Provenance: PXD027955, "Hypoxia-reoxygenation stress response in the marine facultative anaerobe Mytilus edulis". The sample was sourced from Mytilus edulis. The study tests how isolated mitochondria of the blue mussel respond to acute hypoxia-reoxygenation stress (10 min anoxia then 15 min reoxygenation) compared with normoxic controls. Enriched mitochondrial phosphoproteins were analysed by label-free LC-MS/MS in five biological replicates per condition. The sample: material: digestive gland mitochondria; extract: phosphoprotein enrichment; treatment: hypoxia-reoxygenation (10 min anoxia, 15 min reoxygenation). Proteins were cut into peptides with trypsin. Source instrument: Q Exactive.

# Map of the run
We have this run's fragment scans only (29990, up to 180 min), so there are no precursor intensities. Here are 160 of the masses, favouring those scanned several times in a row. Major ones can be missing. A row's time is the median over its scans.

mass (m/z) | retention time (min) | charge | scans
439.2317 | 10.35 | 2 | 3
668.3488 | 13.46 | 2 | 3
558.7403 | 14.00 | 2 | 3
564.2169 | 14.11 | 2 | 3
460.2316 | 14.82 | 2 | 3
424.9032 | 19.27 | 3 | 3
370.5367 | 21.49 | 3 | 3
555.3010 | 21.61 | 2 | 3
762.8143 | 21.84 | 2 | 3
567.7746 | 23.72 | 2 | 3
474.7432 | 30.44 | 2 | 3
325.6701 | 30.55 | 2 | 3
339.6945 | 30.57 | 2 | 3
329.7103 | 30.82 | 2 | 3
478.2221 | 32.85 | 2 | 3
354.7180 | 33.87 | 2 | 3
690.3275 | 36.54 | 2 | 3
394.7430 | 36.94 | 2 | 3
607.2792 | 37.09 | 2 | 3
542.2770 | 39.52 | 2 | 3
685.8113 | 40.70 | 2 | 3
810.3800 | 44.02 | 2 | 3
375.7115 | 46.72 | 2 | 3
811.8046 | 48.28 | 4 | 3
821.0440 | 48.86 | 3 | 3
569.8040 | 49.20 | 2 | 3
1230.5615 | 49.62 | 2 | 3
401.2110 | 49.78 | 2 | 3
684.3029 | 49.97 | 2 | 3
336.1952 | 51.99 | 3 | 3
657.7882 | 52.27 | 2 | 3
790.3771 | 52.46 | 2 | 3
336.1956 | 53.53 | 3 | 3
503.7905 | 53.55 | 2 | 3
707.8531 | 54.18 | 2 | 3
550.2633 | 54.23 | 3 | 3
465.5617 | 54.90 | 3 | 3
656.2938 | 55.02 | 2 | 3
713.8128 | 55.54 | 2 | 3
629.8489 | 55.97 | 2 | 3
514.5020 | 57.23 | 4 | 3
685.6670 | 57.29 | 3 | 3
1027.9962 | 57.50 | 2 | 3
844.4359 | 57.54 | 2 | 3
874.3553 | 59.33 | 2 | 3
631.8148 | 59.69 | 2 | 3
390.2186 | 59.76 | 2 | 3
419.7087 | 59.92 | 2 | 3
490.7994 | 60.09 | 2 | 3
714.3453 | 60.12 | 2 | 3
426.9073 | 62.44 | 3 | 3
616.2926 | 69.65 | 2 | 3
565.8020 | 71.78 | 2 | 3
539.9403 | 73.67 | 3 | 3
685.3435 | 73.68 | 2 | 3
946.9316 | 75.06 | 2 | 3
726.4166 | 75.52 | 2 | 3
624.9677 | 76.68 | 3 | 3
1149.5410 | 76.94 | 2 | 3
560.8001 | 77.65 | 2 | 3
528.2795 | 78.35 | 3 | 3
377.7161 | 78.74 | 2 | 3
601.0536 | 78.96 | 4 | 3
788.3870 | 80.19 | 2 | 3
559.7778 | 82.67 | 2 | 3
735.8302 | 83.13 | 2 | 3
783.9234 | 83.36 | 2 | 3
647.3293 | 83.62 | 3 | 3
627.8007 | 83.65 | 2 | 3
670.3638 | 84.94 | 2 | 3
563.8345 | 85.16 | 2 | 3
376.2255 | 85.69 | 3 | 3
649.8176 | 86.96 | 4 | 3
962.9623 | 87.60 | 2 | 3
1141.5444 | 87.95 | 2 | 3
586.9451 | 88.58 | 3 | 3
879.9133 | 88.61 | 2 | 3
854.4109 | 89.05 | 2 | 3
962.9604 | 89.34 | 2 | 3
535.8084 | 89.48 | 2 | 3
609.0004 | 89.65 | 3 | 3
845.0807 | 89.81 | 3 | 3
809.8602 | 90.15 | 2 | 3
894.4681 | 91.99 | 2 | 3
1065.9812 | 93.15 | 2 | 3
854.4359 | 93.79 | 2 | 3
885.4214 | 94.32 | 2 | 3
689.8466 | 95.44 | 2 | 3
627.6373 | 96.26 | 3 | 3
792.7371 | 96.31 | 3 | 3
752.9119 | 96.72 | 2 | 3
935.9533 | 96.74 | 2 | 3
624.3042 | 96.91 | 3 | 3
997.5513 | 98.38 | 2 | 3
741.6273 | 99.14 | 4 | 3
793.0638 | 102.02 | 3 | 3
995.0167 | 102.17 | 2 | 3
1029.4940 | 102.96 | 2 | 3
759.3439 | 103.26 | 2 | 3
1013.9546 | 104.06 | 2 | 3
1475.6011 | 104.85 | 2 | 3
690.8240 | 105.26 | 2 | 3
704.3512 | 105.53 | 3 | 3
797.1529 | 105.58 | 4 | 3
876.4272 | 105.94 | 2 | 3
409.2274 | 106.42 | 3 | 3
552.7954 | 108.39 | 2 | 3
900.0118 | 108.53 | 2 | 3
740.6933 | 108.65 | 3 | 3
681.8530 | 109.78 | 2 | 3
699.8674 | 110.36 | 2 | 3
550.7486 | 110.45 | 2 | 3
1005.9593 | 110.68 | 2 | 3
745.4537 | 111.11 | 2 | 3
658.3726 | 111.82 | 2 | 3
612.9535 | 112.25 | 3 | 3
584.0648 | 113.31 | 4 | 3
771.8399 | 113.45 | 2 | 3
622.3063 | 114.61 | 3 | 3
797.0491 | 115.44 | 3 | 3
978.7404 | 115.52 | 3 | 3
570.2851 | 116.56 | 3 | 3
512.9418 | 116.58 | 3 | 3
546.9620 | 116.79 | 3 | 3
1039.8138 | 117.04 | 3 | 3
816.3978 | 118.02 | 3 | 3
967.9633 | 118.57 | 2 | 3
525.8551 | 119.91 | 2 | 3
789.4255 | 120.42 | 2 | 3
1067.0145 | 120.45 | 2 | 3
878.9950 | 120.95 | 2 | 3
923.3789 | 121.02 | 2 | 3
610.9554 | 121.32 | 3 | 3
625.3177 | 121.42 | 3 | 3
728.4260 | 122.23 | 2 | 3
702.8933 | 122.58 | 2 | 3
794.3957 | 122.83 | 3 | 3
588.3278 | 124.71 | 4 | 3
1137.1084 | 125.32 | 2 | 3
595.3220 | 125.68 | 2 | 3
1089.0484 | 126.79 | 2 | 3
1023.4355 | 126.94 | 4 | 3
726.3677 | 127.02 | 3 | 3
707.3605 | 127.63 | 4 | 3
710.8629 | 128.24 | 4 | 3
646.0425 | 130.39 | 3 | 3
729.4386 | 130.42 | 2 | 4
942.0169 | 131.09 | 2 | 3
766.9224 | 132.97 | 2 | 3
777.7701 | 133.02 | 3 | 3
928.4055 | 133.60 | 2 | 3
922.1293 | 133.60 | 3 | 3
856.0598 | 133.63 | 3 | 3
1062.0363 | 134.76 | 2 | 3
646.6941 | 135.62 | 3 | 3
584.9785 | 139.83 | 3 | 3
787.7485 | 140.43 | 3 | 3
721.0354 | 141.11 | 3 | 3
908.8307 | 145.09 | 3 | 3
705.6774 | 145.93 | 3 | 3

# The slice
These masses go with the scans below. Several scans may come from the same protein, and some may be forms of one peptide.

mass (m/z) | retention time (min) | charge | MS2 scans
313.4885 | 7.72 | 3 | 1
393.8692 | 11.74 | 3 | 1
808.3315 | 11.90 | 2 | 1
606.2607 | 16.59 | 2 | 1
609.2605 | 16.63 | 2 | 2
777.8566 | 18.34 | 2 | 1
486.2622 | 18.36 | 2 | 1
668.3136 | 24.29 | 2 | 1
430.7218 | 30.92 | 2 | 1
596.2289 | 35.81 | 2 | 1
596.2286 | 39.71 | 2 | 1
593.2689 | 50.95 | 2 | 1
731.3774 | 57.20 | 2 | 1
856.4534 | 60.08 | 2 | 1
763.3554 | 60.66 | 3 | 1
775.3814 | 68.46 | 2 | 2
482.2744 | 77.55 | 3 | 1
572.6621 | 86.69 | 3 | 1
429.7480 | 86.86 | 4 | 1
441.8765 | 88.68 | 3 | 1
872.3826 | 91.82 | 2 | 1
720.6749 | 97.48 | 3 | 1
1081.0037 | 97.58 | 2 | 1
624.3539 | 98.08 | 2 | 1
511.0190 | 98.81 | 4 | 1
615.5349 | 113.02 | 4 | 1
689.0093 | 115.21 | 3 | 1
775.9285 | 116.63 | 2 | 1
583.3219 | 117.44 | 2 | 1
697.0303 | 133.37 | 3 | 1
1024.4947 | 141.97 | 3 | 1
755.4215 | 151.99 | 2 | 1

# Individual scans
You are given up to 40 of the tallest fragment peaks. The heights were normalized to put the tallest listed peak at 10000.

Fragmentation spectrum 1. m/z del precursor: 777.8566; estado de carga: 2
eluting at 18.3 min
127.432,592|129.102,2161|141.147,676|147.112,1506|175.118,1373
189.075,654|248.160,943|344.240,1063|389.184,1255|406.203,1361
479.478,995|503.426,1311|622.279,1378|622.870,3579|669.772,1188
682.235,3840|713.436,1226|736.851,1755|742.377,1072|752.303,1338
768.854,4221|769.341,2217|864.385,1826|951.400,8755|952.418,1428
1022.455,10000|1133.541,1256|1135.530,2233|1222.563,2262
Best candidate: GSTSSLASNQSESGSR
P(correct): 99%
Close rivals: none in contention
Protein: FGD5_6 (MEDL_29958, A0A8S3SDR0)
Peak labels:
y10: 1022.455
y9: 951.400
parent-H2O++: 768.854
y12: 1222.563
y11: 1135.530
parent-NH3++: 769.341
y8: 864.385
y6: 622.279
y1: 175.118
y4: 406.203
y4-NH3: 389.184

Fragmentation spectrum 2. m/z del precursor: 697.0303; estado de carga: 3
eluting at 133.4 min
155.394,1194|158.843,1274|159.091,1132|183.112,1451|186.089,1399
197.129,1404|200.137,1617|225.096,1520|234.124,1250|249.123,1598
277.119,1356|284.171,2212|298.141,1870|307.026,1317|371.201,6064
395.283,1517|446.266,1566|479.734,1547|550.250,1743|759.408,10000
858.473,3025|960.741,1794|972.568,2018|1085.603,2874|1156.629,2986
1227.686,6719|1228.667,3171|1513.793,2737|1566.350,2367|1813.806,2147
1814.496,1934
Best candidate: VSENFEGVAANLVFQLSHK
P(correct): 90%
Close rivals: none in contention
Protein: FGD5_6 (MEDL_29958, A0A8S3SDR0)
Peak labels:
y6: 759.408
y11: 1227.686
y3: 371.201
y7: 858.473
y10: 1156.629
y9: 1085.603
y2: 284.171
b3-H2O: 298.141
internal SH: 225.096

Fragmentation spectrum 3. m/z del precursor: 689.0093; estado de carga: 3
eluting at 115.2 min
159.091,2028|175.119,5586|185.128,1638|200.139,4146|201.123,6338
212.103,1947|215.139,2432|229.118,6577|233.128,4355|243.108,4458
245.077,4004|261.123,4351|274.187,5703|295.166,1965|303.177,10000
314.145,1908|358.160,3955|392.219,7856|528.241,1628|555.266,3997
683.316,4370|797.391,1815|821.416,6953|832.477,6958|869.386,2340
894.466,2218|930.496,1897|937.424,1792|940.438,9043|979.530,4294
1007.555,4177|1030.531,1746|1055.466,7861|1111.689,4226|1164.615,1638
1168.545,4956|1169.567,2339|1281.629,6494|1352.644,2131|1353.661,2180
Best candidate: IDELNQALIDAWQHDQR
P(correct): 99%
Close rivals: none in contention
Protein: VPS35 endosomal protein sorting factor-like (MEDL_30269, A0A8S3S580)
Peak labels:
y2: 303.177
y7: 940.438
y8: 1055.466
b2: 229.118
y10: 1281.629
a2: 201.123
y1: 175.119
y9: 1168.545
internal NQ: 243.108
y5: 683.316
internal DE: 245.077
y4: 555.266
b3: 358.160
W immonium: 159.091
internal NQA: 314.145
internal AL: 185.128
y8++: 528.241

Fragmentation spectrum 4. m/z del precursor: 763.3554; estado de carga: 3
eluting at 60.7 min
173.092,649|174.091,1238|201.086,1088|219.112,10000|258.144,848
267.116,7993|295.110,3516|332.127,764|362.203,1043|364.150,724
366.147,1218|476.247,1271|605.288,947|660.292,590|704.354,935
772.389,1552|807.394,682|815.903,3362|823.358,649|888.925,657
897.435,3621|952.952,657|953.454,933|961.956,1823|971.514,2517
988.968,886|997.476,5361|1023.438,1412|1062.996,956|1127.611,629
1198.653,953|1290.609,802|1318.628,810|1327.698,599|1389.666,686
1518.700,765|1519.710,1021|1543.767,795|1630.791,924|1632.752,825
Best candidate: YMAEYSSEEARPGIVENSQK
P(correct): 99%
Close rivals: none in contention
Protein: YWHAB_Q_Z (MEDL_42393, A0A8S3TGS3)
Peak labels:
a2: 267.116
y18++: 997.476
y16++: 897.435
b2: 295.110
y15++: 815.903
y9: 971.514
y17++: 961.956
y14++: 772.389
y4: 476.247
b3: 366.147
internal AE: 201.086
y3: 362.203
y19++: 1062.996
y11: 1198.653
y5: 605.288
y6: 704.354
y17-H2O++ isotope: 953.454
y15: 1630.791
y18-NH3++: 988.968
y2-NH3: 258.144
y14: 1543.767
internal MAE: 332.127
internal AEY: 364.150
y15-NH3++: 807.394
y17-H2O++: 952.952
y16-NH3++: 888.925
y3-NH3++: 173.092
y10: 1127.611
y12: 1327.698

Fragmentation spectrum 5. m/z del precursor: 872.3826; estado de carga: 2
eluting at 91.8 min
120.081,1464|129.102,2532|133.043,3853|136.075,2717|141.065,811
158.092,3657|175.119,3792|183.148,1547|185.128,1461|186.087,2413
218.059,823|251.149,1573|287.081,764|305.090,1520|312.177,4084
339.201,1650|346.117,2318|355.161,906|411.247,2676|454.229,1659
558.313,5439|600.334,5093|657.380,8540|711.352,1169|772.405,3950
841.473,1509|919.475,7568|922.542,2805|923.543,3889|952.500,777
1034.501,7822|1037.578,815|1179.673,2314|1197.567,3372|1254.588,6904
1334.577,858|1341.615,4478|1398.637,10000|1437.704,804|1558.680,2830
Best candidate: NAC[Carbamidomethyl]GSGYDFDVFVHR
P(correct): 99%
Close rivals: none in contention
Protein: NDUFV1 (MEDL_44892, A0A8S3TF75)
Peak labels:
y12: 1398.637
y5: 657.380
y8: 1034.501
y7: 919.475
y10: 1254.588
y4: 558.313
y11: 1341.615
y2: 312.177
y6: 772.405
C(cam) immonium: 133.043
y1: 175.119
a2: 158.092
y9: 1197.567
y13: 1558.680
Y immonium: 136.075
y3: 411.247
b2: 186.087
b3: 346.117
internal C[Carbamidomethyl]GS: 305.090
F immonium: 120.081
internal C[Carbamidomethyl]G: 218.059
internal C[Carbamidomethyl]GS-H2O: 287.081

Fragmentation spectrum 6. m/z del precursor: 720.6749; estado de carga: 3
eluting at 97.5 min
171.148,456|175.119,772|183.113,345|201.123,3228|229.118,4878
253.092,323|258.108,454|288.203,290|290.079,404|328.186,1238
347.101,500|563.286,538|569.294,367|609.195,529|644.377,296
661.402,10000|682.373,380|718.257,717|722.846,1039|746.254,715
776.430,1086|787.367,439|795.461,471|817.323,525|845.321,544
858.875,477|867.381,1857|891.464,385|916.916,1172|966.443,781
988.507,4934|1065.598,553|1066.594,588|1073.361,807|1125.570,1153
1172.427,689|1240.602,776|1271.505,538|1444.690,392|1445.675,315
Best candidate: VEVVC[Carbamidomethyl]EGFDHPDDPYILR
P(correct): 99%
Close rivals: none in contention
Protein: Store-operated calcium entry-associated regulatory factor (MEDL_8623, A0A8S3QI98)
Peak labels:
y5: 661.402
y8: 988.507
b2: 229.118
a2: 201.123
y14++: 867.381
b3: 328.186
y15++: 916.916
y9: 1125.570
y6: 776.430
y12++: 722.846
y16++: 966.443
y10: 1240.602
y1: 175.119
y9++: 563.286
internal C[Carbamidomethyl]EG: 347.101
y14-NH3++: 858.875
y13++: 787.367
internal C[Carbamidomethyl]E: 290.079
y12: 1444.690
y7: 891.464
internal DH: 253.092
y5-NH3: 644.377
y2: 288.203

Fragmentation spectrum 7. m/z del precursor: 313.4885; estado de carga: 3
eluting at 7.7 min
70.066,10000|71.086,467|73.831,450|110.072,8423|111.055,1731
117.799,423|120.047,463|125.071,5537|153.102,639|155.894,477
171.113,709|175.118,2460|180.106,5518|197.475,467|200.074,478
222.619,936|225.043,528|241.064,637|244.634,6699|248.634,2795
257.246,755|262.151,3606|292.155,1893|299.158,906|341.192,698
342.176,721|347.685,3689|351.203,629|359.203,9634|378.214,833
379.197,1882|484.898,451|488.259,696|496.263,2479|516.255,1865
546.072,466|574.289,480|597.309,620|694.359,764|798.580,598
Best candidate: M[Oxidation]PPTHPSR
P(correct): 99%
Close rivals: none in contention
Protein: YWHAB_Q_Z (MEDL_42393, A0A8S3TGS3)
Peak labels:
P immonium: 70.066
y3: 359.203
H immonium: 110.072
y3++: 180.106
y6++: 347.685
y2: 262.151
y4++: 248.634
y4: 496.263
y1: 175.118
parent-CH4SO+++: 292.155
b4-CH4SO: 379.197
b5-CH4SO: 516.255
y5++: 299.158
y6: 694.359
y3-NH3: 342.176
y3-H2O: 341.192
y5: 597.309
a1: 120.047

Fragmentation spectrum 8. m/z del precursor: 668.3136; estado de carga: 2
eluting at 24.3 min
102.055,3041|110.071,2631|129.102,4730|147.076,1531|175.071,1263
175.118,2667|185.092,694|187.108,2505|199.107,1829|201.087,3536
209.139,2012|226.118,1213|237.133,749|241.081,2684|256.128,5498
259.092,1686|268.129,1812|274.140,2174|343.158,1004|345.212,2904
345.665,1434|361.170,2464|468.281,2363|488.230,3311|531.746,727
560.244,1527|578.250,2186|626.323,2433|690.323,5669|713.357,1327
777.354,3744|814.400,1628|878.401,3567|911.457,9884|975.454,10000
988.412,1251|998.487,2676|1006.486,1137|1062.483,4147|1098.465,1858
Best candidate: SSVSPTSPM[Oxidation]SPSR
P(correct): 99%
Close rivals: none in contention
Protein: Uncharacterized protein (MEDL_57122, A0A8S3UMH7)
Peak labels:
y9: 975.454
y9-CH4SO: 911.457
y6: 690.323
b3-H2O: 256.128
y10: 1062.483
y7: 777.354
y8: 878.401
y9++: 488.230
y10-CH4SO: 998.487
y1: 175.118
internal SV: 187.108
b4: 361.170
y6-CH4SO: 626.323
b3: 274.140
internal PT: 199.107
y8-CH4SO: 814.400
a2: 147.076
y6++: 345.665
y7-CH4SO: 713.357
b2: 175.071
b4-H2O: 343.158
y10++: 531.746
internal SP: 185.092

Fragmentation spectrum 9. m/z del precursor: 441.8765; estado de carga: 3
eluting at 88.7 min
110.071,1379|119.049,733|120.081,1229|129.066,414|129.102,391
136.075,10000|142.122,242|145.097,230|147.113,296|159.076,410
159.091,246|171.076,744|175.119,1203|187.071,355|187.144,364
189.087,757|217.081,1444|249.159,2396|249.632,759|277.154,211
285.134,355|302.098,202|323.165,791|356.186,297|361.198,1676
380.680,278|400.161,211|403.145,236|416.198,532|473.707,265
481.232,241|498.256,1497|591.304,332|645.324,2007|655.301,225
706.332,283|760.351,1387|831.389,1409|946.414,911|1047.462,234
Best candidate: YLTDADFHWR
P(correct): 99%
Close rivals: none in contention
Protein: RMDN3 (MEDL_47983, A0A8S3TVW5)
Peak labels:
Y immonium: 136.075
a2: 249.159
y4: 645.324
y2: 361.198
y3: 498.256
internal TD: 217.081
y6: 831.389
y5: 760.351
H immonium: 110.071
F immonium: 120.081
y1: 175.119
y7: 946.414
y4++: 323.165
y3++: 249.632
internal TD-CO: 189.087
y6++: 416.198
internal DA-CO: 159.076
internal DA: 187.071
internal FH: 285.134
y5++: 380.680
y7++: 473.707
W immonium: 159.091
y3-NH3: 481.232
internal TDAD: 403.145
y8: 1047.462
internal DFH: 400.161
b2: 277.154
internal DAD: 302.098

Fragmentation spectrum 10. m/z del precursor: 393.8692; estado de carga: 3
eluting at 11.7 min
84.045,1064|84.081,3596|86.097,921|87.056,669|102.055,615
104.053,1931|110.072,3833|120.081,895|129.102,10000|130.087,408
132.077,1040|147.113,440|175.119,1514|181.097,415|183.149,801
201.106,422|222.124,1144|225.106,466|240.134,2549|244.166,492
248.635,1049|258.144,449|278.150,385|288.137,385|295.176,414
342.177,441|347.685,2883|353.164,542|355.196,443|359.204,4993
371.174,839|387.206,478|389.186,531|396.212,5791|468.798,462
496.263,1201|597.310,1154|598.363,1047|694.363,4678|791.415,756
Compared with scan 7, the neutral mass is about 241.14 Da heavier. Recurring here: scan 7's y1, y3, y4, y4++, y5, y6 and y6++.
Best candidate: EKMPPTHPSR
P(correct): 99%
Close rivals: none in contention
Protein: YWHAB_Q_Z (MEDL_42393, A0A8S3TGS3)
Peak labels:
y7++: 396.212
y3: 359.204
y6: 694.363
H immonium: 110.072
K-NH3 immonium: 84.081
y6++: 347.685
b2-H2O: 240.134
M immonium: 104.053
y1: 175.119
y4: 496.263
y5: 597.310
E-H2O immonium: 84.045
y4++: 248.635
b3-H2O: 371.174
y7: 791.415
a1: 102.055
b3: 389.186
y7-H2O++: 387.206
b2: 258.144
y3-NH3: 342.177

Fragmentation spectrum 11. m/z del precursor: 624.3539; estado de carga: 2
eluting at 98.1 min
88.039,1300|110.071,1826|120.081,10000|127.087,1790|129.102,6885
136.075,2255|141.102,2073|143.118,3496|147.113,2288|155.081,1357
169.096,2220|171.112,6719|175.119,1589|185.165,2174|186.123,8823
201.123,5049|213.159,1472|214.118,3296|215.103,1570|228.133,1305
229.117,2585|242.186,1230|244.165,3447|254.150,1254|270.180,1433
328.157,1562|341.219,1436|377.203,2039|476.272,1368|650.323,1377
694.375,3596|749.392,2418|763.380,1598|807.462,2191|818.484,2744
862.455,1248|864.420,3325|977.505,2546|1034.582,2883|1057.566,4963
Best candidate: NVNLIFAVTEK
P(correct): 99%
Close rivals: none in contention
Protein: Integrin beta (MEDL_31257, A0A8S3S6M3)
Peak labels:
F immonium: 120.081
a2: 186.123
y1-H2O: 129.102
y6: 694.375
b2: 214.118
y9: 1034.582
y1: 147.113
y7: 807.462
y3: 377.203
b3: 328.157
internal NLI: 341.219
y4: 476.272
Apparently also in the isolation window: VAVLDVQAFER, charge 2, m/z 623.84; its peaks: b2 171.112, y1 175.119, b3 270.180, y5 650.323, y6 749.392, y7 864.420, y8 977.505

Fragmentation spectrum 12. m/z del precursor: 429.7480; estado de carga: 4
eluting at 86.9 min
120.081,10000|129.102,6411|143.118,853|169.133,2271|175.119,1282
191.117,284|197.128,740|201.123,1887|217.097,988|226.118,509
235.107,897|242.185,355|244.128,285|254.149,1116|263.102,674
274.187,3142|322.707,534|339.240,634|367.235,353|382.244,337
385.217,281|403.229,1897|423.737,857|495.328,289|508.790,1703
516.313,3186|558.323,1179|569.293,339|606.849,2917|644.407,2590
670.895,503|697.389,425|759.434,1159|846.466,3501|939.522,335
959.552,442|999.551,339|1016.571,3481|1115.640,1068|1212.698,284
Best candidate: FDIKPVGLSDKLEVR
P(correct): 99%
Close rivals: none in contention
Protein: Integrin beta (MEDL_31257, A0A8S3S6M3)
Peak labels:
F immonium: 120.081
y7: 846.466
y9: 1016.571
y4: 516.313
y2: 274.187
y11++: 606.849
y5: 644.407
internal PV-CO: 169.133
y3: 403.229
internal LS: 201.123
y9++: 508.790
y1: 175.119
y10++: 558.323
y6: 759.434
internal PVG: 254.149
y10: 1115.640
a2: 235.107
y7++: 423.737
internal PV: 197.128
b2: 263.102
internal IKP: 339.240
y5++: 322.707
y12++: 670.895
y8: 959.552
internal IK: 242.185
internal PVGL: 367.235
y9-NH3: 999.551
internal PVGLSD: 569.293
internal KPVG: 382.244
b9-H2O: 939.522
b4-NH3++: 244.128
y11: 1212.698
y3-H2O: 385.217

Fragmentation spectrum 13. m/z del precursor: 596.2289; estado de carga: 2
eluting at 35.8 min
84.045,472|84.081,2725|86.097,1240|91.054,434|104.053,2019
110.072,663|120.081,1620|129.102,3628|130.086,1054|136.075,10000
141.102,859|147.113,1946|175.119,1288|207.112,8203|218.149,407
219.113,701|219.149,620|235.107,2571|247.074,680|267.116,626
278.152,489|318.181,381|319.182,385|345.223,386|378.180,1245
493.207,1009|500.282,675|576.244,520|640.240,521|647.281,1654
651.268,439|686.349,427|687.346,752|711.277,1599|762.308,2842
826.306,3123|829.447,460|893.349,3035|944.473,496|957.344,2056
Best candidate: AYMDAM[Oxidation]DC[Carbamidomethyl]AK
P(correct): 99%
Close rivals: none in contention
Protein: YWHAB_Q_Z (MEDL_42393, A0A8S3TGS3)
Peak labels:
Y immonium: 136.075
a2: 207.112
y1-H2O: 129.102
y7: 826.306
y8-CH4SO: 893.349
y7-CH4SO: 762.308
K-NH3 immonium: 84.081
b2: 235.107
y8: 957.344
M immonium: 104.053
y1: 147.113
y6-CH4SO: 647.281
y6: 711.277
y3: 378.180
y1-NH3: 130.086
y4: 493.207
internal MD: 247.074
y5: 640.240
y5-CH4SO: 576.244
y2: 218.149

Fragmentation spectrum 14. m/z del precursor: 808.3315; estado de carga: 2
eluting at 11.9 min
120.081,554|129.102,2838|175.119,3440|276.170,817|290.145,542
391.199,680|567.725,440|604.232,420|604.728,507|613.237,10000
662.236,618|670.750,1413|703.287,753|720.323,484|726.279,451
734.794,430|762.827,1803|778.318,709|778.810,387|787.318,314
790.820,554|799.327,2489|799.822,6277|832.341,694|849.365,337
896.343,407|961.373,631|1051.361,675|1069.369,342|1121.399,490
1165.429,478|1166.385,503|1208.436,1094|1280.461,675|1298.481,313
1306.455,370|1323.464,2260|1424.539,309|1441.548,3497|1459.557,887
Best candidate: FKDSC[Carbamidomethyl]EENC[Carbamidomethyl]RDR
P(correct): 99%
Close rivals: none in contention
Protein: Integrin beta (MEDL_31257, A0A8S3S6M3)
Peak labels:
y9++: 613.237
parent-NH3++: 799.822
b11: 1441.548
y1: 175.119
parent-H2O++: 799.327
y10-NH3: 1323.464
y10++: 670.750
y9-NH3: 1208.436
b2: 276.170
y5-NH3: 703.287
y6-NH3: 832.341
b3: 391.199
y7-NH3: 961.373
y10-NH3++: 662.236
F immonium: 120.081
y2: 290.145
y9-NH3++: 604.728
y8-NH3: 1121.399
y5: 720.323
y11-NH3++: 726.279
y11++: 734.794
y9-H2O++: 604.232
b7: 896.343
y6: 849.365

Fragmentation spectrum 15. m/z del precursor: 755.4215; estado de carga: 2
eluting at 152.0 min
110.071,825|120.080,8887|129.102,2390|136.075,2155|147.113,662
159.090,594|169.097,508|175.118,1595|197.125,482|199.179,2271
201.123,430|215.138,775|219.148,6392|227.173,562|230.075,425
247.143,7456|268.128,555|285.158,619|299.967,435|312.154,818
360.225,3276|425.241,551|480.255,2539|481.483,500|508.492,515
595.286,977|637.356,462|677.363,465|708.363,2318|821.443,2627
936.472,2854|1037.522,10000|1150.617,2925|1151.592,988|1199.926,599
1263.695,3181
Best candidate: FVLITDILDTFGR
P(correct): 99%
Close rivals: none in contention
Protein: VPS35 endosomal protein sorting factor-like (MEDL_30269, A0A8S3S580)
Peak labels:
y9: 1037.522
F immonium: 120.080
b2: 247.143
a2: 219.148
b3: 360.225
y11: 1263.695
y10: 1150.617
y8: 936.472
y7: 821.443
y4: 480.255
y6: 708.363
internal LI-CO: 199.179
y1: 175.118
y5: 595.286
internal IT: 215.138
internal LI: 227.173

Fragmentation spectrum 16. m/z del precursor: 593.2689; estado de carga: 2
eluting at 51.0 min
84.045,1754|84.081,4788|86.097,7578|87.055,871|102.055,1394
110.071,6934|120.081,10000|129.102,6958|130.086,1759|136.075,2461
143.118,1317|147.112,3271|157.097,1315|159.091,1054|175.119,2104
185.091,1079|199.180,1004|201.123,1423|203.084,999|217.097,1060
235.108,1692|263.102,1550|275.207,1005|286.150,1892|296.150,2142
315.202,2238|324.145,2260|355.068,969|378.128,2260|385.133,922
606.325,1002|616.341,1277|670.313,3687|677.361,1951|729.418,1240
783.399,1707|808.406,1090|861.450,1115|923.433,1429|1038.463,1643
Best candidate: FDDMAEAMKK
P(correct): 99%
Close rivals: none in contention
Protein: YWHAB_Q_Z (MEDL_42393, A0A8S3TGS3)
Peak labels:
F immonium: 120.081
y1-H2O: 129.102
K-NH3 immonium: 84.081
y1: 147.112
b3: 378.128
y6: 677.361
y1-NH3: 130.086
E-H2O immonium: 84.045
a2: 235.108
y9: 1038.463
b2: 263.102
y8: 923.433
E immonium: 102.055
y7: 808.406
y2: 275.207
y5: 606.325

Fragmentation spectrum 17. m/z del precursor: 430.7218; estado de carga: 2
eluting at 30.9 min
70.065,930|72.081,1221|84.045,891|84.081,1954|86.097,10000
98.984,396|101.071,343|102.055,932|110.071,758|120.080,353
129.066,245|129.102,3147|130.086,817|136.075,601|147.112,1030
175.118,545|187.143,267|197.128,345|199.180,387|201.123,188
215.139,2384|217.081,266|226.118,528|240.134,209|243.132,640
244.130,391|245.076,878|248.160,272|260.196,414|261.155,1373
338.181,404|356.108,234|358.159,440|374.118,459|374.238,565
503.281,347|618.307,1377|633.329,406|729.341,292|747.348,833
Best candidate: LEDELNK
P(correct): 99%
Close rivals: none in contention
Protein: YWHAB_Q_Z (MEDL_42393, A0A8S3TGS3)
Peak labels:
L/I immonium: 86.097
y1-H2O: 129.102
a2: 215.139
K-NH3 immonium: 84.081
y5: 618.307
y2: 261.155
y1: 147.112
E immonium: 102.055
E-H2O immonium: 84.045
internal ED: 245.076
y6: 747.348
y1-NH3: 130.086
b2: 243.132
y3: 374.238
internal EDE: 374.118
b3: 358.159
y2-NH3: 244.130
y4: 503.281
y6-H2O: 729.341
internal ED-CO: 217.081
internal EDE-H2O: 356.108

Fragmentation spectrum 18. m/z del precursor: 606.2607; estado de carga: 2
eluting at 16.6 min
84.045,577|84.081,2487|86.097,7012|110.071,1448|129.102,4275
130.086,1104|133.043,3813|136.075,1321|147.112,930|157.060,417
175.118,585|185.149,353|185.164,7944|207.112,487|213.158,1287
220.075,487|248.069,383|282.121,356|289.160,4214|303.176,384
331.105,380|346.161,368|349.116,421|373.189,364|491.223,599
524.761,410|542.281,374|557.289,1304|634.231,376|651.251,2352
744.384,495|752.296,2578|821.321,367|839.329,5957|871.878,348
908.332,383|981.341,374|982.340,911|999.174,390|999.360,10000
Best candidate: VIC[Carbamidomethyl]STC[Carbamidomethyl]SDNR
P(correct): 99%
Close rivals: none in contention
Protein: FGD5_6 (MEDL_29958, A0A8S3SDR0)
Peak labels:
y8: 999.360
a2: 185.164
L/I immonium: 86.097
y7: 839.329
y2: 289.160
C(cam) immonium: 133.043
y6: 752.296
y5: 651.251
b2: 213.158
y8-NH3: 982.340
y4: 491.223
y1: 175.118
internal C[Carbamidomethyl]S-CO: 220.075
internal C[Carbamidomethyl]ST: 349.116
internal C[Carbamidomethyl]S: 248.069
internal C[Carbamidomethyl]ST-H2O: 331.105
y8-H2O: 981.341
y7-H2O: 821.321
b3: 373.189

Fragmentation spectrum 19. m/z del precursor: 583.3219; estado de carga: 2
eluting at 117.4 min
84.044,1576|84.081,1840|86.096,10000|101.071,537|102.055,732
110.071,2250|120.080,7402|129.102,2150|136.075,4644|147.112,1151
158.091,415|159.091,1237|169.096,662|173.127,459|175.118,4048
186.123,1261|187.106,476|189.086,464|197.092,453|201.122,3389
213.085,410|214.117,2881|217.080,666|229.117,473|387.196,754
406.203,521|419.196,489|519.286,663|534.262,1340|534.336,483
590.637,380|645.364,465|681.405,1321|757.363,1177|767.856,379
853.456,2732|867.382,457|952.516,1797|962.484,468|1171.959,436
Best candidate: VNVGDFVFIR
P(correct): 99%
Close rivals: none in contention
Protein: C1q domain-containing protein (MEDL_4100, A0A8S3PXE7)
Peak labels:
L/I immonium: 86.096
F immonium: 120.080
y1: 175.118
b2: 214.117
y7: 853.456
y8: 952.516
y5: 681.405
a2: 186.123
y4: 534.336
b2-NH3: 197.092
y1-NH3: 158.091

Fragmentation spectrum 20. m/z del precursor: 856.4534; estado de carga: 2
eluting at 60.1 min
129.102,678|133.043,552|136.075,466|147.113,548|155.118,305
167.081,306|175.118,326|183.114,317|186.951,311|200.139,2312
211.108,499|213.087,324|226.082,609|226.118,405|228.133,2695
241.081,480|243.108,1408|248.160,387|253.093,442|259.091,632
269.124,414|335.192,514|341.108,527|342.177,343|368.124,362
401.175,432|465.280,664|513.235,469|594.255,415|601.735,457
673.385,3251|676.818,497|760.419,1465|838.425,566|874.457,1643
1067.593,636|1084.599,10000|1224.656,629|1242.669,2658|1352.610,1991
Best candidate: NLNQGTPINSPQLSTK
P(correct): 99%
Close rivals: none in contention
Protein: FGD5_6 (MEDL_29958, A0A8S3SDR0)
Peak labels:
y10: 1084.599
y6: 673.385
b2: 228.133
y12: 1242.669
a2: 200.139
y8: 874.457
y7: 760.419
internal NQ: 243.108
y1-H2O: 129.102
y12-H2O: 1224.656
y1: 147.113
y3: 335.192
b2-NH3: 211.108
internal NQGT: 401.175
internal PQ: 226.118
y2: 248.160
b3: 342.177

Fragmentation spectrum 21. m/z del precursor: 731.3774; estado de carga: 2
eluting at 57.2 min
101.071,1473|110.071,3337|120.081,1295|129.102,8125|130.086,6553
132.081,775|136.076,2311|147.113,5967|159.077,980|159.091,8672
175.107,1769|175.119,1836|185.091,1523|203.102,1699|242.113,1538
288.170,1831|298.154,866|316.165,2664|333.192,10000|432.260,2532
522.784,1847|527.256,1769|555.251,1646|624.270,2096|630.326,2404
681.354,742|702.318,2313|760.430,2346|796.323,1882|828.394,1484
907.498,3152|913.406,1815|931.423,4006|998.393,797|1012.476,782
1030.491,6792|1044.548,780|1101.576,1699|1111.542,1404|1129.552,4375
Best candidate: TTGTGHFTQVVWK
P(correct): 99%
Close rivals: none in contention
Protein: Golgi-associated plant pathogenesis-related protein 1 (MEDL_50314, A0A8S3U2W1)
Peak labels:
y2: 333.192
W immonium: 159.091
y1-H2O: 129.102
b10: 1030.491
y1-NH3: 130.086
y1: 147.113
b11: 1129.552
b9: 931.423
H immonium: 110.071
y7: 907.498
y2-NH3: 316.165
y3: 432.260
y11++: 630.326
y6: 760.430
b7: 702.318
y8++: 522.784
b9-H2O: 913.406
a2: 175.107
a6: 527.256
b2: 203.102
y9: 1101.576
b6: 555.251
b3-H2O: 242.113
b2-H2O: 185.091
Q immonium: 101.071
b11-H2O: 1111.542
F immonium: 120.081
internal TG: 159.077
b10-H2O: 1012.476
y8: 1044.548

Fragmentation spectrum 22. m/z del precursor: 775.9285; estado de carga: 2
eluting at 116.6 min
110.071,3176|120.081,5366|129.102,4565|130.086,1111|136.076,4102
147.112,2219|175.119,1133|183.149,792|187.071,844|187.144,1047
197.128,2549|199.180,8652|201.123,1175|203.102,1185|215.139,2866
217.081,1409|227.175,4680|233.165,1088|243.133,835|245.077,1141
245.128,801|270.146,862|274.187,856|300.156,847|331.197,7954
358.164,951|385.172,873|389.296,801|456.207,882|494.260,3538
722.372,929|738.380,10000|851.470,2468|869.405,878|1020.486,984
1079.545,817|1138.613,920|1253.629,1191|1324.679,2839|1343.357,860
Best candidate: LLADTSVLPFYPSK
P(correct): 99%
Close rivals: none in contention
Protein: VPS35 endosomal protein sorting factor-like (MEDL_30269, A0A8S3S580)
Peak labels:
y6: 738.380
a2: 199.180
y3: 331.197
F immonium: 120.081
b2: 227.175
y1-H2O: 129.102
Y immonium: 136.076
y4: 494.260
y12: 1324.679
y7: 851.470
y1: 147.112
internal DT: 217.081
y11: 1253.629
y1-NH3: 130.086
y10: 1138.613
internal LAD: 300.156
internal AD: 187.071
internal PF: 245.128

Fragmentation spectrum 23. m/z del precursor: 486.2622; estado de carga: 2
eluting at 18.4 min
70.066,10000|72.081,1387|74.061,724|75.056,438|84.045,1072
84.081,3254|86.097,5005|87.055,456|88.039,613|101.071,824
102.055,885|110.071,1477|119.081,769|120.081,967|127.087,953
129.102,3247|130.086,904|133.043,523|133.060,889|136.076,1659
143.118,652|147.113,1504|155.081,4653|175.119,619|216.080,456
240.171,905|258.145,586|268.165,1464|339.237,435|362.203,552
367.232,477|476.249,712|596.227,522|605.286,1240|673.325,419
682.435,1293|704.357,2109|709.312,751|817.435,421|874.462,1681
Compared with scan 4, this peptide measures about 1316.53 Da lighter. The peaks in common include that scan's y3, y4, y5 and y6.
Best candidate: PGIVENSQK
P(correct): 99%
Close rivals: none in contention
Protein: YWHAB_Q_Z (MEDL_42393, A0A8S3TGS3)
Peak labels:
P immonium: 70.066
L/I immonium: 86.097
b2: 155.081
K-NH3 immonium: 84.081
y1-H2O: 129.102
y6: 704.357
y8: 874.462
y1: 147.113
b3: 268.165
V immonium: 72.081
y5: 605.286
E-H2O immonium: 84.045
a2: 127.087
a3: 240.171
y1-NH3: 130.086
E immonium: 102.055
Q immonium: 101.071
y4: 476.249
y2-NH3: 258.145
y3: 362.203
b4: 367.232
N immonium: 87.055
a4: 339.237
y7: 817.435

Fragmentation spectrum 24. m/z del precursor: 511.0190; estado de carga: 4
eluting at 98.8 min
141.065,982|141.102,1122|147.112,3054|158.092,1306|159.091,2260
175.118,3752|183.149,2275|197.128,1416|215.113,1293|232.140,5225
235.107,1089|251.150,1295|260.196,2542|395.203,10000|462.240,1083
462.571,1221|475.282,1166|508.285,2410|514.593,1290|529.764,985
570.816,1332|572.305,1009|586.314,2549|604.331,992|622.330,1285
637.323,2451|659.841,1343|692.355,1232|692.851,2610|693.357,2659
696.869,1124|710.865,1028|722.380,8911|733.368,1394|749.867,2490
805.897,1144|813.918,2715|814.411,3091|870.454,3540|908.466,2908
Best candidate: FGPLKDEDRIFTNLYGR
P(correct): 99%
Close rivals: none in contention
Protein: NDUFV1 (MEDL_44892, A0A8S3TF75)
Peak labels:
y3: 395.203
y2: 232.140
y1: 175.118
y7: 870.454
y13++: 813.918
b10++: 586.314
y12++: 749.867
y4: 508.285
b11++: 659.841
y1-NH3: 158.092
y2-NH3: 215.113
y5: 622.330
y11++: 692.355
b9++: 529.764

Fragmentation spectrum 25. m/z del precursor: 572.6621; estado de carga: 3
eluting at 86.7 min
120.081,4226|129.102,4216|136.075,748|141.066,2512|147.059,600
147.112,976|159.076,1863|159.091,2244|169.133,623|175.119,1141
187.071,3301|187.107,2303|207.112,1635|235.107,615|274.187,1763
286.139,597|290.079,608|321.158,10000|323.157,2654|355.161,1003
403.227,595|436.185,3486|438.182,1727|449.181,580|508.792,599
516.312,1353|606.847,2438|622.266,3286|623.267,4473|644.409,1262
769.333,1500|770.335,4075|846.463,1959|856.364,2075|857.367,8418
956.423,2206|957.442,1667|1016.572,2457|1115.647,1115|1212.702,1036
Same neutral mass as scan 12, in a different charge state and at about the same time. Recurring here: scan 12's y4, y5, y7, y9, y9++, y10, y11 and y11++.
Best candidate: FDIKPVGLSDKLEVR
P(correct): 99%
Close rivals: none in contention
Protein: Integrin beta (MEDL_31257, A0A8S3S6M3)
Peak labels:
F immonium: 120.081
y9: 1016.572
y11++: 606.847
y7: 846.463
y2: 274.187
y4: 516.312
y5: 644.409
y1: 175.119
y10: 1115.647
y11: 1212.702
a2: 235.107
y9++: 508.792
y3: 403.227

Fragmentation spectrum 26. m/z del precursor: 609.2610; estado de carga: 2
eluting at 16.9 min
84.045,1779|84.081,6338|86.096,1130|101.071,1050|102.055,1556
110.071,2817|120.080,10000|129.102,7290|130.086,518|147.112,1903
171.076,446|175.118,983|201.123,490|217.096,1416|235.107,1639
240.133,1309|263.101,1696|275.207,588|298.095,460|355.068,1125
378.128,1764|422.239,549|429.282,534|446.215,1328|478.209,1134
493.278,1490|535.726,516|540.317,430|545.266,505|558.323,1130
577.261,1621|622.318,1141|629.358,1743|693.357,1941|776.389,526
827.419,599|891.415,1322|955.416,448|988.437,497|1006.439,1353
Against scan 16, this peptide measures about 31.98 Da heavier. Recurring here: scan 16's b2, b3, y1 and y2. Moved by the same mass: that scan's y8 to 955.416.
Best candidate: FDDM[Oxidation]AEAM[Oxidation]KK
P(correct): 99%
Close rivals: none in contention
Protein: YWHAB_Q_Z (MEDL_42393, A0A8S3TGS3)
Peak labels:
F immonium: 120.080
y1-H2O: 129.102
K-NH3 immonium: 84.081
y6: 693.357
y1: 147.112
E-H2O immonium: 84.045
b3: 378.128
y6-CH4SO: 629.358
b2: 263.101
a2: 235.107
parent-CH4SO++: 577.261
E immonium: 102.055
y4: 493.278
y8-CH4SO++: 446.215
y8-CH4SO: 891.415
y5: 622.318
y8++: 478.209
y5-CH4SO: 558.323
y2: 275.207
y3: 422.239
y4-CH4SO: 429.282
y7-CH4SO: 776.389
y1-NH3: 130.086
y9++: 535.726
y8: 955.416

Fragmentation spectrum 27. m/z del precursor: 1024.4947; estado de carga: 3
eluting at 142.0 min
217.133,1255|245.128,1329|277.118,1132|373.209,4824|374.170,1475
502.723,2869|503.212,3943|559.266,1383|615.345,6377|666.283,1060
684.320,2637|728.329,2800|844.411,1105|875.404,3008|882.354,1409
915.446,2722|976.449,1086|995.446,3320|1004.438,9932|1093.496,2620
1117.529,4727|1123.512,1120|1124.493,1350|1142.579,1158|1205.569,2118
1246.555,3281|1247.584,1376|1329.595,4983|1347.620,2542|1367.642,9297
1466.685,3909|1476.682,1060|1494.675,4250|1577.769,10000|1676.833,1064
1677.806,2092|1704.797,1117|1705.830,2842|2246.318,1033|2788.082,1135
Best candidate: EANREQFELETFPLPFEEYSELPEK
P(correct): 90%
Close rivals: none in contention
Protein: Peptidase M28 domain-containing protein (MEDL_18394, A0A8S3R3M9)
Peak labels:
y13: 1577.769
b8: 1004.438
y11: 1367.642
y5: 615.345
b11-H2O: 1329.595
y3: 373.209
b9: 1117.529
b12: 1494.675
internal PFEE: 503.212
a12: 1466.685
b10: 1246.555
b7: 875.404
b8++: 502.723
b6: 728.329
y11++: 684.320
b11: 1347.620
internal PFE: 374.170
b9++: 559.266
internal FP: 245.128
internal FP-CO: 217.133
internal FE: 277.118
y9: 1123.512
b14: 1704.797
b14-NH3++: 844.411
y8-H2O: 976.449
a14: 1676.833
b12-H2O: 1476.682

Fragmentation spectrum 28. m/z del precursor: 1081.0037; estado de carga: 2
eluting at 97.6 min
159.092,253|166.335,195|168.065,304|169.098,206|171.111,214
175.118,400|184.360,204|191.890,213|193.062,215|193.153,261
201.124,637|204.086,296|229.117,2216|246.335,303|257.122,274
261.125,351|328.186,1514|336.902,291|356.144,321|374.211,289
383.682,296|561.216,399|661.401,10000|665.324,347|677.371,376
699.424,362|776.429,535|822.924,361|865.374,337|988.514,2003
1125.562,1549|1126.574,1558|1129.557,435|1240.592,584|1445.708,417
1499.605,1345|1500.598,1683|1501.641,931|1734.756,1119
Best candidate: VEVVC[Carbamidomethyl]EGFDHPDDPYILR as its M+1 isotope
P(correct): 90%
Close rivals: none in contention
Protein: Store-operated calcium entry-associated regulatory factor (MEDL_8623, A0A8S3QI98)
Peak labels:
y5: 661.401
b2: 229.117
y8: 988.514
b13 isotope: 1500.598
y9 isotope: 1126.574
y9: 1125.562
b3: 328.186
b13: 1499.605
a2: 201.124
y10: 1240.592
y6: 776.429
y1: 175.118

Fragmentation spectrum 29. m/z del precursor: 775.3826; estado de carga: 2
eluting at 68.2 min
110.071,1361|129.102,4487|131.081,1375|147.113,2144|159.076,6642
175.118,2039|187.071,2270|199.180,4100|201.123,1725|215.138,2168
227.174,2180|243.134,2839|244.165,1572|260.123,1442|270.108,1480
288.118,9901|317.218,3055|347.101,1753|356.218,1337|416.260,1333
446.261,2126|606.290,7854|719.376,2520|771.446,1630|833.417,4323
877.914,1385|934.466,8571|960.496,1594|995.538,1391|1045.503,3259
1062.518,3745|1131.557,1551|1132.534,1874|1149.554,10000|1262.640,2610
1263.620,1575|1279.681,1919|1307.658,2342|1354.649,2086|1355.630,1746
Best candidate: TGELSQTNIC[Carbamidomethyl]EGLK
P(correct): 99%
Close rivals: none in contention
Protein: Integrin beta (MEDL_31257, A0A8S3S6M3)
Peak labels:
y10: 1149.554
b3: 288.118
y8: 934.466
y5: 606.290
b2: 159.076
y1-H2O: 129.102
y7: 833.417
y9: 1062.518
y9-NH3: 1045.503
y3: 317.218
internal EL: 243.134
y11: 1262.640
y6: 719.376
internal GE: 187.071
internal EL-CO: 215.138
y1: 147.113
y4: 446.261
y10-NH3: 1132.534
internal C[Carbamidomethyl]EG: 347.101
internal LS: 201.123
b3-H2O: 270.108
a3: 260.123
a2: 131.081

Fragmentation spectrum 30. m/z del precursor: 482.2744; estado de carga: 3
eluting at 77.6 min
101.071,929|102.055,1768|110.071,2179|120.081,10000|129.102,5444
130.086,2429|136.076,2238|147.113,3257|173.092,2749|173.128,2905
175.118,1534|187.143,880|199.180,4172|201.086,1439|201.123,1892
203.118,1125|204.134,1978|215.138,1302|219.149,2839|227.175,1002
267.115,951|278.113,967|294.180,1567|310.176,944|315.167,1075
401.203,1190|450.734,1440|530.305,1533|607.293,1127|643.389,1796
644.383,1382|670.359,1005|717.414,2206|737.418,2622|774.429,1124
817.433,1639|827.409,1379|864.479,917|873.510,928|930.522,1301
Best candidate: AEISILNEKLEGK as its M+1 isotope
P(correct): 99%
Close rivals: none in contention
Protein: RMDN3 (MEDL_47983, A0A8S3TVW5)
Peak labels:
y1-H2O: 129.102
y1: 147.113
a2: 173.092
y1-NH3: 130.086
y2: 204.134
E immonium: 102.055
y7: 817.433
b2: 201.086
y8: 930.522
b4: 401.203
y3-H2O: 315.167

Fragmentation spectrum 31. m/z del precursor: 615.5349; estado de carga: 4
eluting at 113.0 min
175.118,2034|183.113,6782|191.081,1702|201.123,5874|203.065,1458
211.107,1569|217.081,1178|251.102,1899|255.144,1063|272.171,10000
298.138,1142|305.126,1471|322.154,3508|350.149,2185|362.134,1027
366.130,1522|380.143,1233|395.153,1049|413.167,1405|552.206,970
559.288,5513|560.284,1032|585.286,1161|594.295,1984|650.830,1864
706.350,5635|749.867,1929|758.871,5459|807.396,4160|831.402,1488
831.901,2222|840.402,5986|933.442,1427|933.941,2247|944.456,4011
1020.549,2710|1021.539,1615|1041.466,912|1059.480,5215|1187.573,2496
Best candidate: EVSDYWYSEIKDHTFGTEPR
P(correct): 99%
Close rivals: none in contention
Protein: Golgi-associated plant pathogenesis-related protein 1 (MEDL_50314, A0A8S3U2W1)
Peak labels:
y2: 272.171
y14++: 840.402
a2: 201.123
y6: 706.350
y13++: 758.871
y9: 1059.480
y7: 807.396
y8: 944.456
internal YW-CO: 322.154
y10: 1187.573
y15++ isotope: 933.941
y14-H2O++ isotope: 831.901
internal YW: 350.149
y1: 175.118
y10++: 594.295
y13-H2O++: 749.867
internal YS: 251.102
y11++: 650.830
b2-H2O: 211.107
internal SDY: 366.130
y14-H2O++: 831.402
internal SD: 203.065
y15++: 933.442
b4-H2O: 413.167
internal YSE: 380.143
internal SE: 217.081
y10-H2O++: 585.286
b3-H2O: 298.138
y2-NH3: 255.144
internal YSE-H2O: 362.134
internal SDYW: 552.206
y9-H2O: 1041.466

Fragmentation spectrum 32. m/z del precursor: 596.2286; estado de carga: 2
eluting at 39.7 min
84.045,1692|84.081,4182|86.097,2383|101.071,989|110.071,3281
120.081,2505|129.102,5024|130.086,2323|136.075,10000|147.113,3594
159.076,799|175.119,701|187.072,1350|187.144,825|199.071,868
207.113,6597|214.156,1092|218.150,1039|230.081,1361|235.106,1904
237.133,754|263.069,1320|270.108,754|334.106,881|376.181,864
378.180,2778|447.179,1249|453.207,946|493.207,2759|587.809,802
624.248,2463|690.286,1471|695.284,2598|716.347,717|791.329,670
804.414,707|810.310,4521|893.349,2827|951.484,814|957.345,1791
Same precursor as scan 13, but 4 min later. A modification may sit on another residue here, which would move the fragments between the two sites. The peaks in common include scan 13's b2, y1, y2, y3, y4 and y8.
Best candidate: AYM[Oxidation]DAMDC[Carbamidomethyl]AK
P(correct): 99%
Close rivals: none in contention
Protein: YWHAB_Q_Z (MEDL_42393, A0A8S3TGS3)
Peak labels:
Y immonium: 136.075
a2: 207.113
y1-H2O: 129.102
y7: 810.310
K-NH3 immonium: 84.081
y1: 147.113
y8-CH4SO: 893.349
y3: 378.180
y4: 493.207
y6: 695.284
y5: 624.248
y1-NH3: 130.086
b2: 235.106
y8: 957.345
internal DA: 187.072
internal M[Oxidation]D: 263.069
y2: 218.150
internal M[Oxidation]DA: 334.106
internal DA-CO: 159.076

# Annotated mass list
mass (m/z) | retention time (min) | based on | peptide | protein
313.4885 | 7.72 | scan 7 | M[Oxidation]PPTHPSR | YWHAB_Q_Z (A0A8S3TGS3)
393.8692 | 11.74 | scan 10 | EKMPPTHPSR | YWHAB_Q_Z (A0A8S3TGS3)
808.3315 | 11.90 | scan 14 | FKDSC[Carbamidomethyl]EENC[Carbamidomethyl]RDR | Integrin beta (A0A8S3S6M3)
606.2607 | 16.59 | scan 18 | VIC[Carbamidomethyl]STC[Carbamidomethyl]SDNR | FGD5_6 (A0A8S3SDR0)
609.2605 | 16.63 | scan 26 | FDDM[Oxidation]AEAM[Oxidation]KK | YWHAB_Q_Z (A0A8S3TGS3)
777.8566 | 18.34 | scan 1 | GSTSSLASNQSESGSR | FGD5_6 (A0A8S3SDR0)
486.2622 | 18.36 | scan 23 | PGIVENSQK | YWHAB_Q_Z (A0A8S3TGS3)
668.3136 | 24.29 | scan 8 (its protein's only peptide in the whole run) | SSVSPTSPM[Oxidation]SPSR | Uncharacterized protein (A0A8S3UMH7) (rests on one peptide)
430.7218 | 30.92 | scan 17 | LEDELNK | YWHAB_Q_Z (A0A8S3TGS3)
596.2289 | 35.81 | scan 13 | AYMDAM[Oxidation]DC[Carbamidomethyl]AK | YWHAB_Q_Z (A0A8S3TGS3)
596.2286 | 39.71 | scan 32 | AYM[Oxidation]DAMDC[Carbamidomethyl]AK | YWHAB_Q_Z (A0A8S3TGS3)
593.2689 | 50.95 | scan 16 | FDDMAEAMKK | YWHAB_Q_Z (A0A8S3TGS3)
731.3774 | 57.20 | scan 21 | TTGTGHFTQVVWK | Golgi-associated plant pathogenesis-related protein 1 (A0A8S3U2W1)
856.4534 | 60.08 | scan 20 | NLNQGTPINSPQLSTK | FGD5_6 (A0A8S3SDR0)
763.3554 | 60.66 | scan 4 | YMAEYSSEEARPGIVENSQK | YWHAB_Q_Z (A0A8S3TGS3)
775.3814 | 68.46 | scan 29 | TGELSQTNIC[Carbamidomethyl]EGLK | Integrin beta (A0A8S3S6M3)
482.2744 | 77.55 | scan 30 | AEISILNEKLEGK as its M+1 isotope | RMDN3 (A0A8S3TVW5)
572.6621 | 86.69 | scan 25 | FDIKPVGLSDKLEVR | Integrin beta (A0A8S3S6M3)
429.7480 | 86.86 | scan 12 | FDIKPVGLSDKLEVR | Integrin beta (A0A8S3S6M3)
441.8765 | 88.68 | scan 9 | YLTDADFHWR | RMDN3 (A0A8S3TVW5)
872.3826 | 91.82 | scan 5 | NAC[Carbamidomethyl]GSGYDFDVFVHR | NDUFV1 (A0A8S3TF75)
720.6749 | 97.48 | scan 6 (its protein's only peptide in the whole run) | VEVVC[Carbamidomethyl]EGFDHPDDPYILR | Store-operated calcium entry-associated regulatory factor (A0A8S3QI98) (rests on one peptide)
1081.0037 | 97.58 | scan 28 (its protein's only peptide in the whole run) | VEVVC[Carbamidomethyl]EGFDHPDDPYILR as its M+1 isotope | Store-operated calcium entry-associated regulatory factor (A0A8S3QI98) (rests on one peptide)
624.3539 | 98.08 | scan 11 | NVNLIFAVTEK | Integrin beta (A0A8S3S6M3)
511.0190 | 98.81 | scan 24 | FGPLKDEDRIFTNLYGR | NDUFV1 (A0A8S3TF75)
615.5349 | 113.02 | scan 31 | EVSDYWYSEIKDHTFGTEPR | Golgi-associated plant pathogenesis-related protein 1 (A0A8S3U2W1)
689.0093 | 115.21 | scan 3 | IDELNQALIDAWQHDQR | VPS35 endosomal protein sorting factor-like (A0A8S3S580)
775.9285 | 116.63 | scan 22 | LLADTSVLPFYPSK | VPS35 endosomal protein sorting factor-like (A0A8S3S580)
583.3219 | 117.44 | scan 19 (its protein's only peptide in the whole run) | VNVGDFVFIR | C1q domain-containing protein (A0A8S3PXE7) (rests on one peptide)
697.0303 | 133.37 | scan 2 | VSENFEGVAANLVFQLSHK | FGD5_6 (A0A8S3SDR0)
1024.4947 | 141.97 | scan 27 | EANREQFELETFPLPFEEYSELPEK | Peptidase M28 domain-containing protein (A0A8S3R3M9)
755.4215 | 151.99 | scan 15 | FVLITDILDTFGR | VPS35 endosomal protein sorting factor-like (A0A8S3S580)

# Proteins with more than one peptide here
- Scans 1, 2, 18 and 20: 4 peptides of FGD5_6 (MEDL_29958, A0A8S3SDR0). These scans cover residues 801-816, 997-1012, 1449-1458 and 1572-1590 of its 1618 residues.
- Scans 3, 15 and 22: 3 peptides of VPS35 endosomal protein sorting factor-like (MEDL_30269, A0A8S3S580). These scans cover residues 225-241 and 254-280 of its 1004 residues.
- Scans 4, 7, 10, 13, 16, 17, 23, 26 and 32: 7 peptides of YWHAB_Q_Z (MEDL_42393, A0A8S3TGS3). These scans cover residues 22-31, 94-100 and 136-175 of its 248 residues.
- Scans 5 and 24: 2 peptides of NDUFV1 (MEDL_44892, A0A8S3TF75). These scans cover residues 37-53 and 193-207 of its 233 residues.
- Scans 9 and 30: 2 peptides of RMDN3 (MEDL_47983, A0A8S3TVW5). These scans cover residues 41-53 and 142-151 of its 346 residues.
- Scans 11, 12, 14, 25 and 29: 4 peptides of Integrin beta (MEDL_31257, A0A8S3S6M3). These scans cover residues 64-74, 139-152, 179-193 and 403-414 of its 536 residues.
- Scans 21 and 31: 2 peptides of Golgi-associated plant pathogenesis-related protein 1 (MEDL_50314, A0A8S3U2W1). These scans cover residues 402-434 of its 476 residues.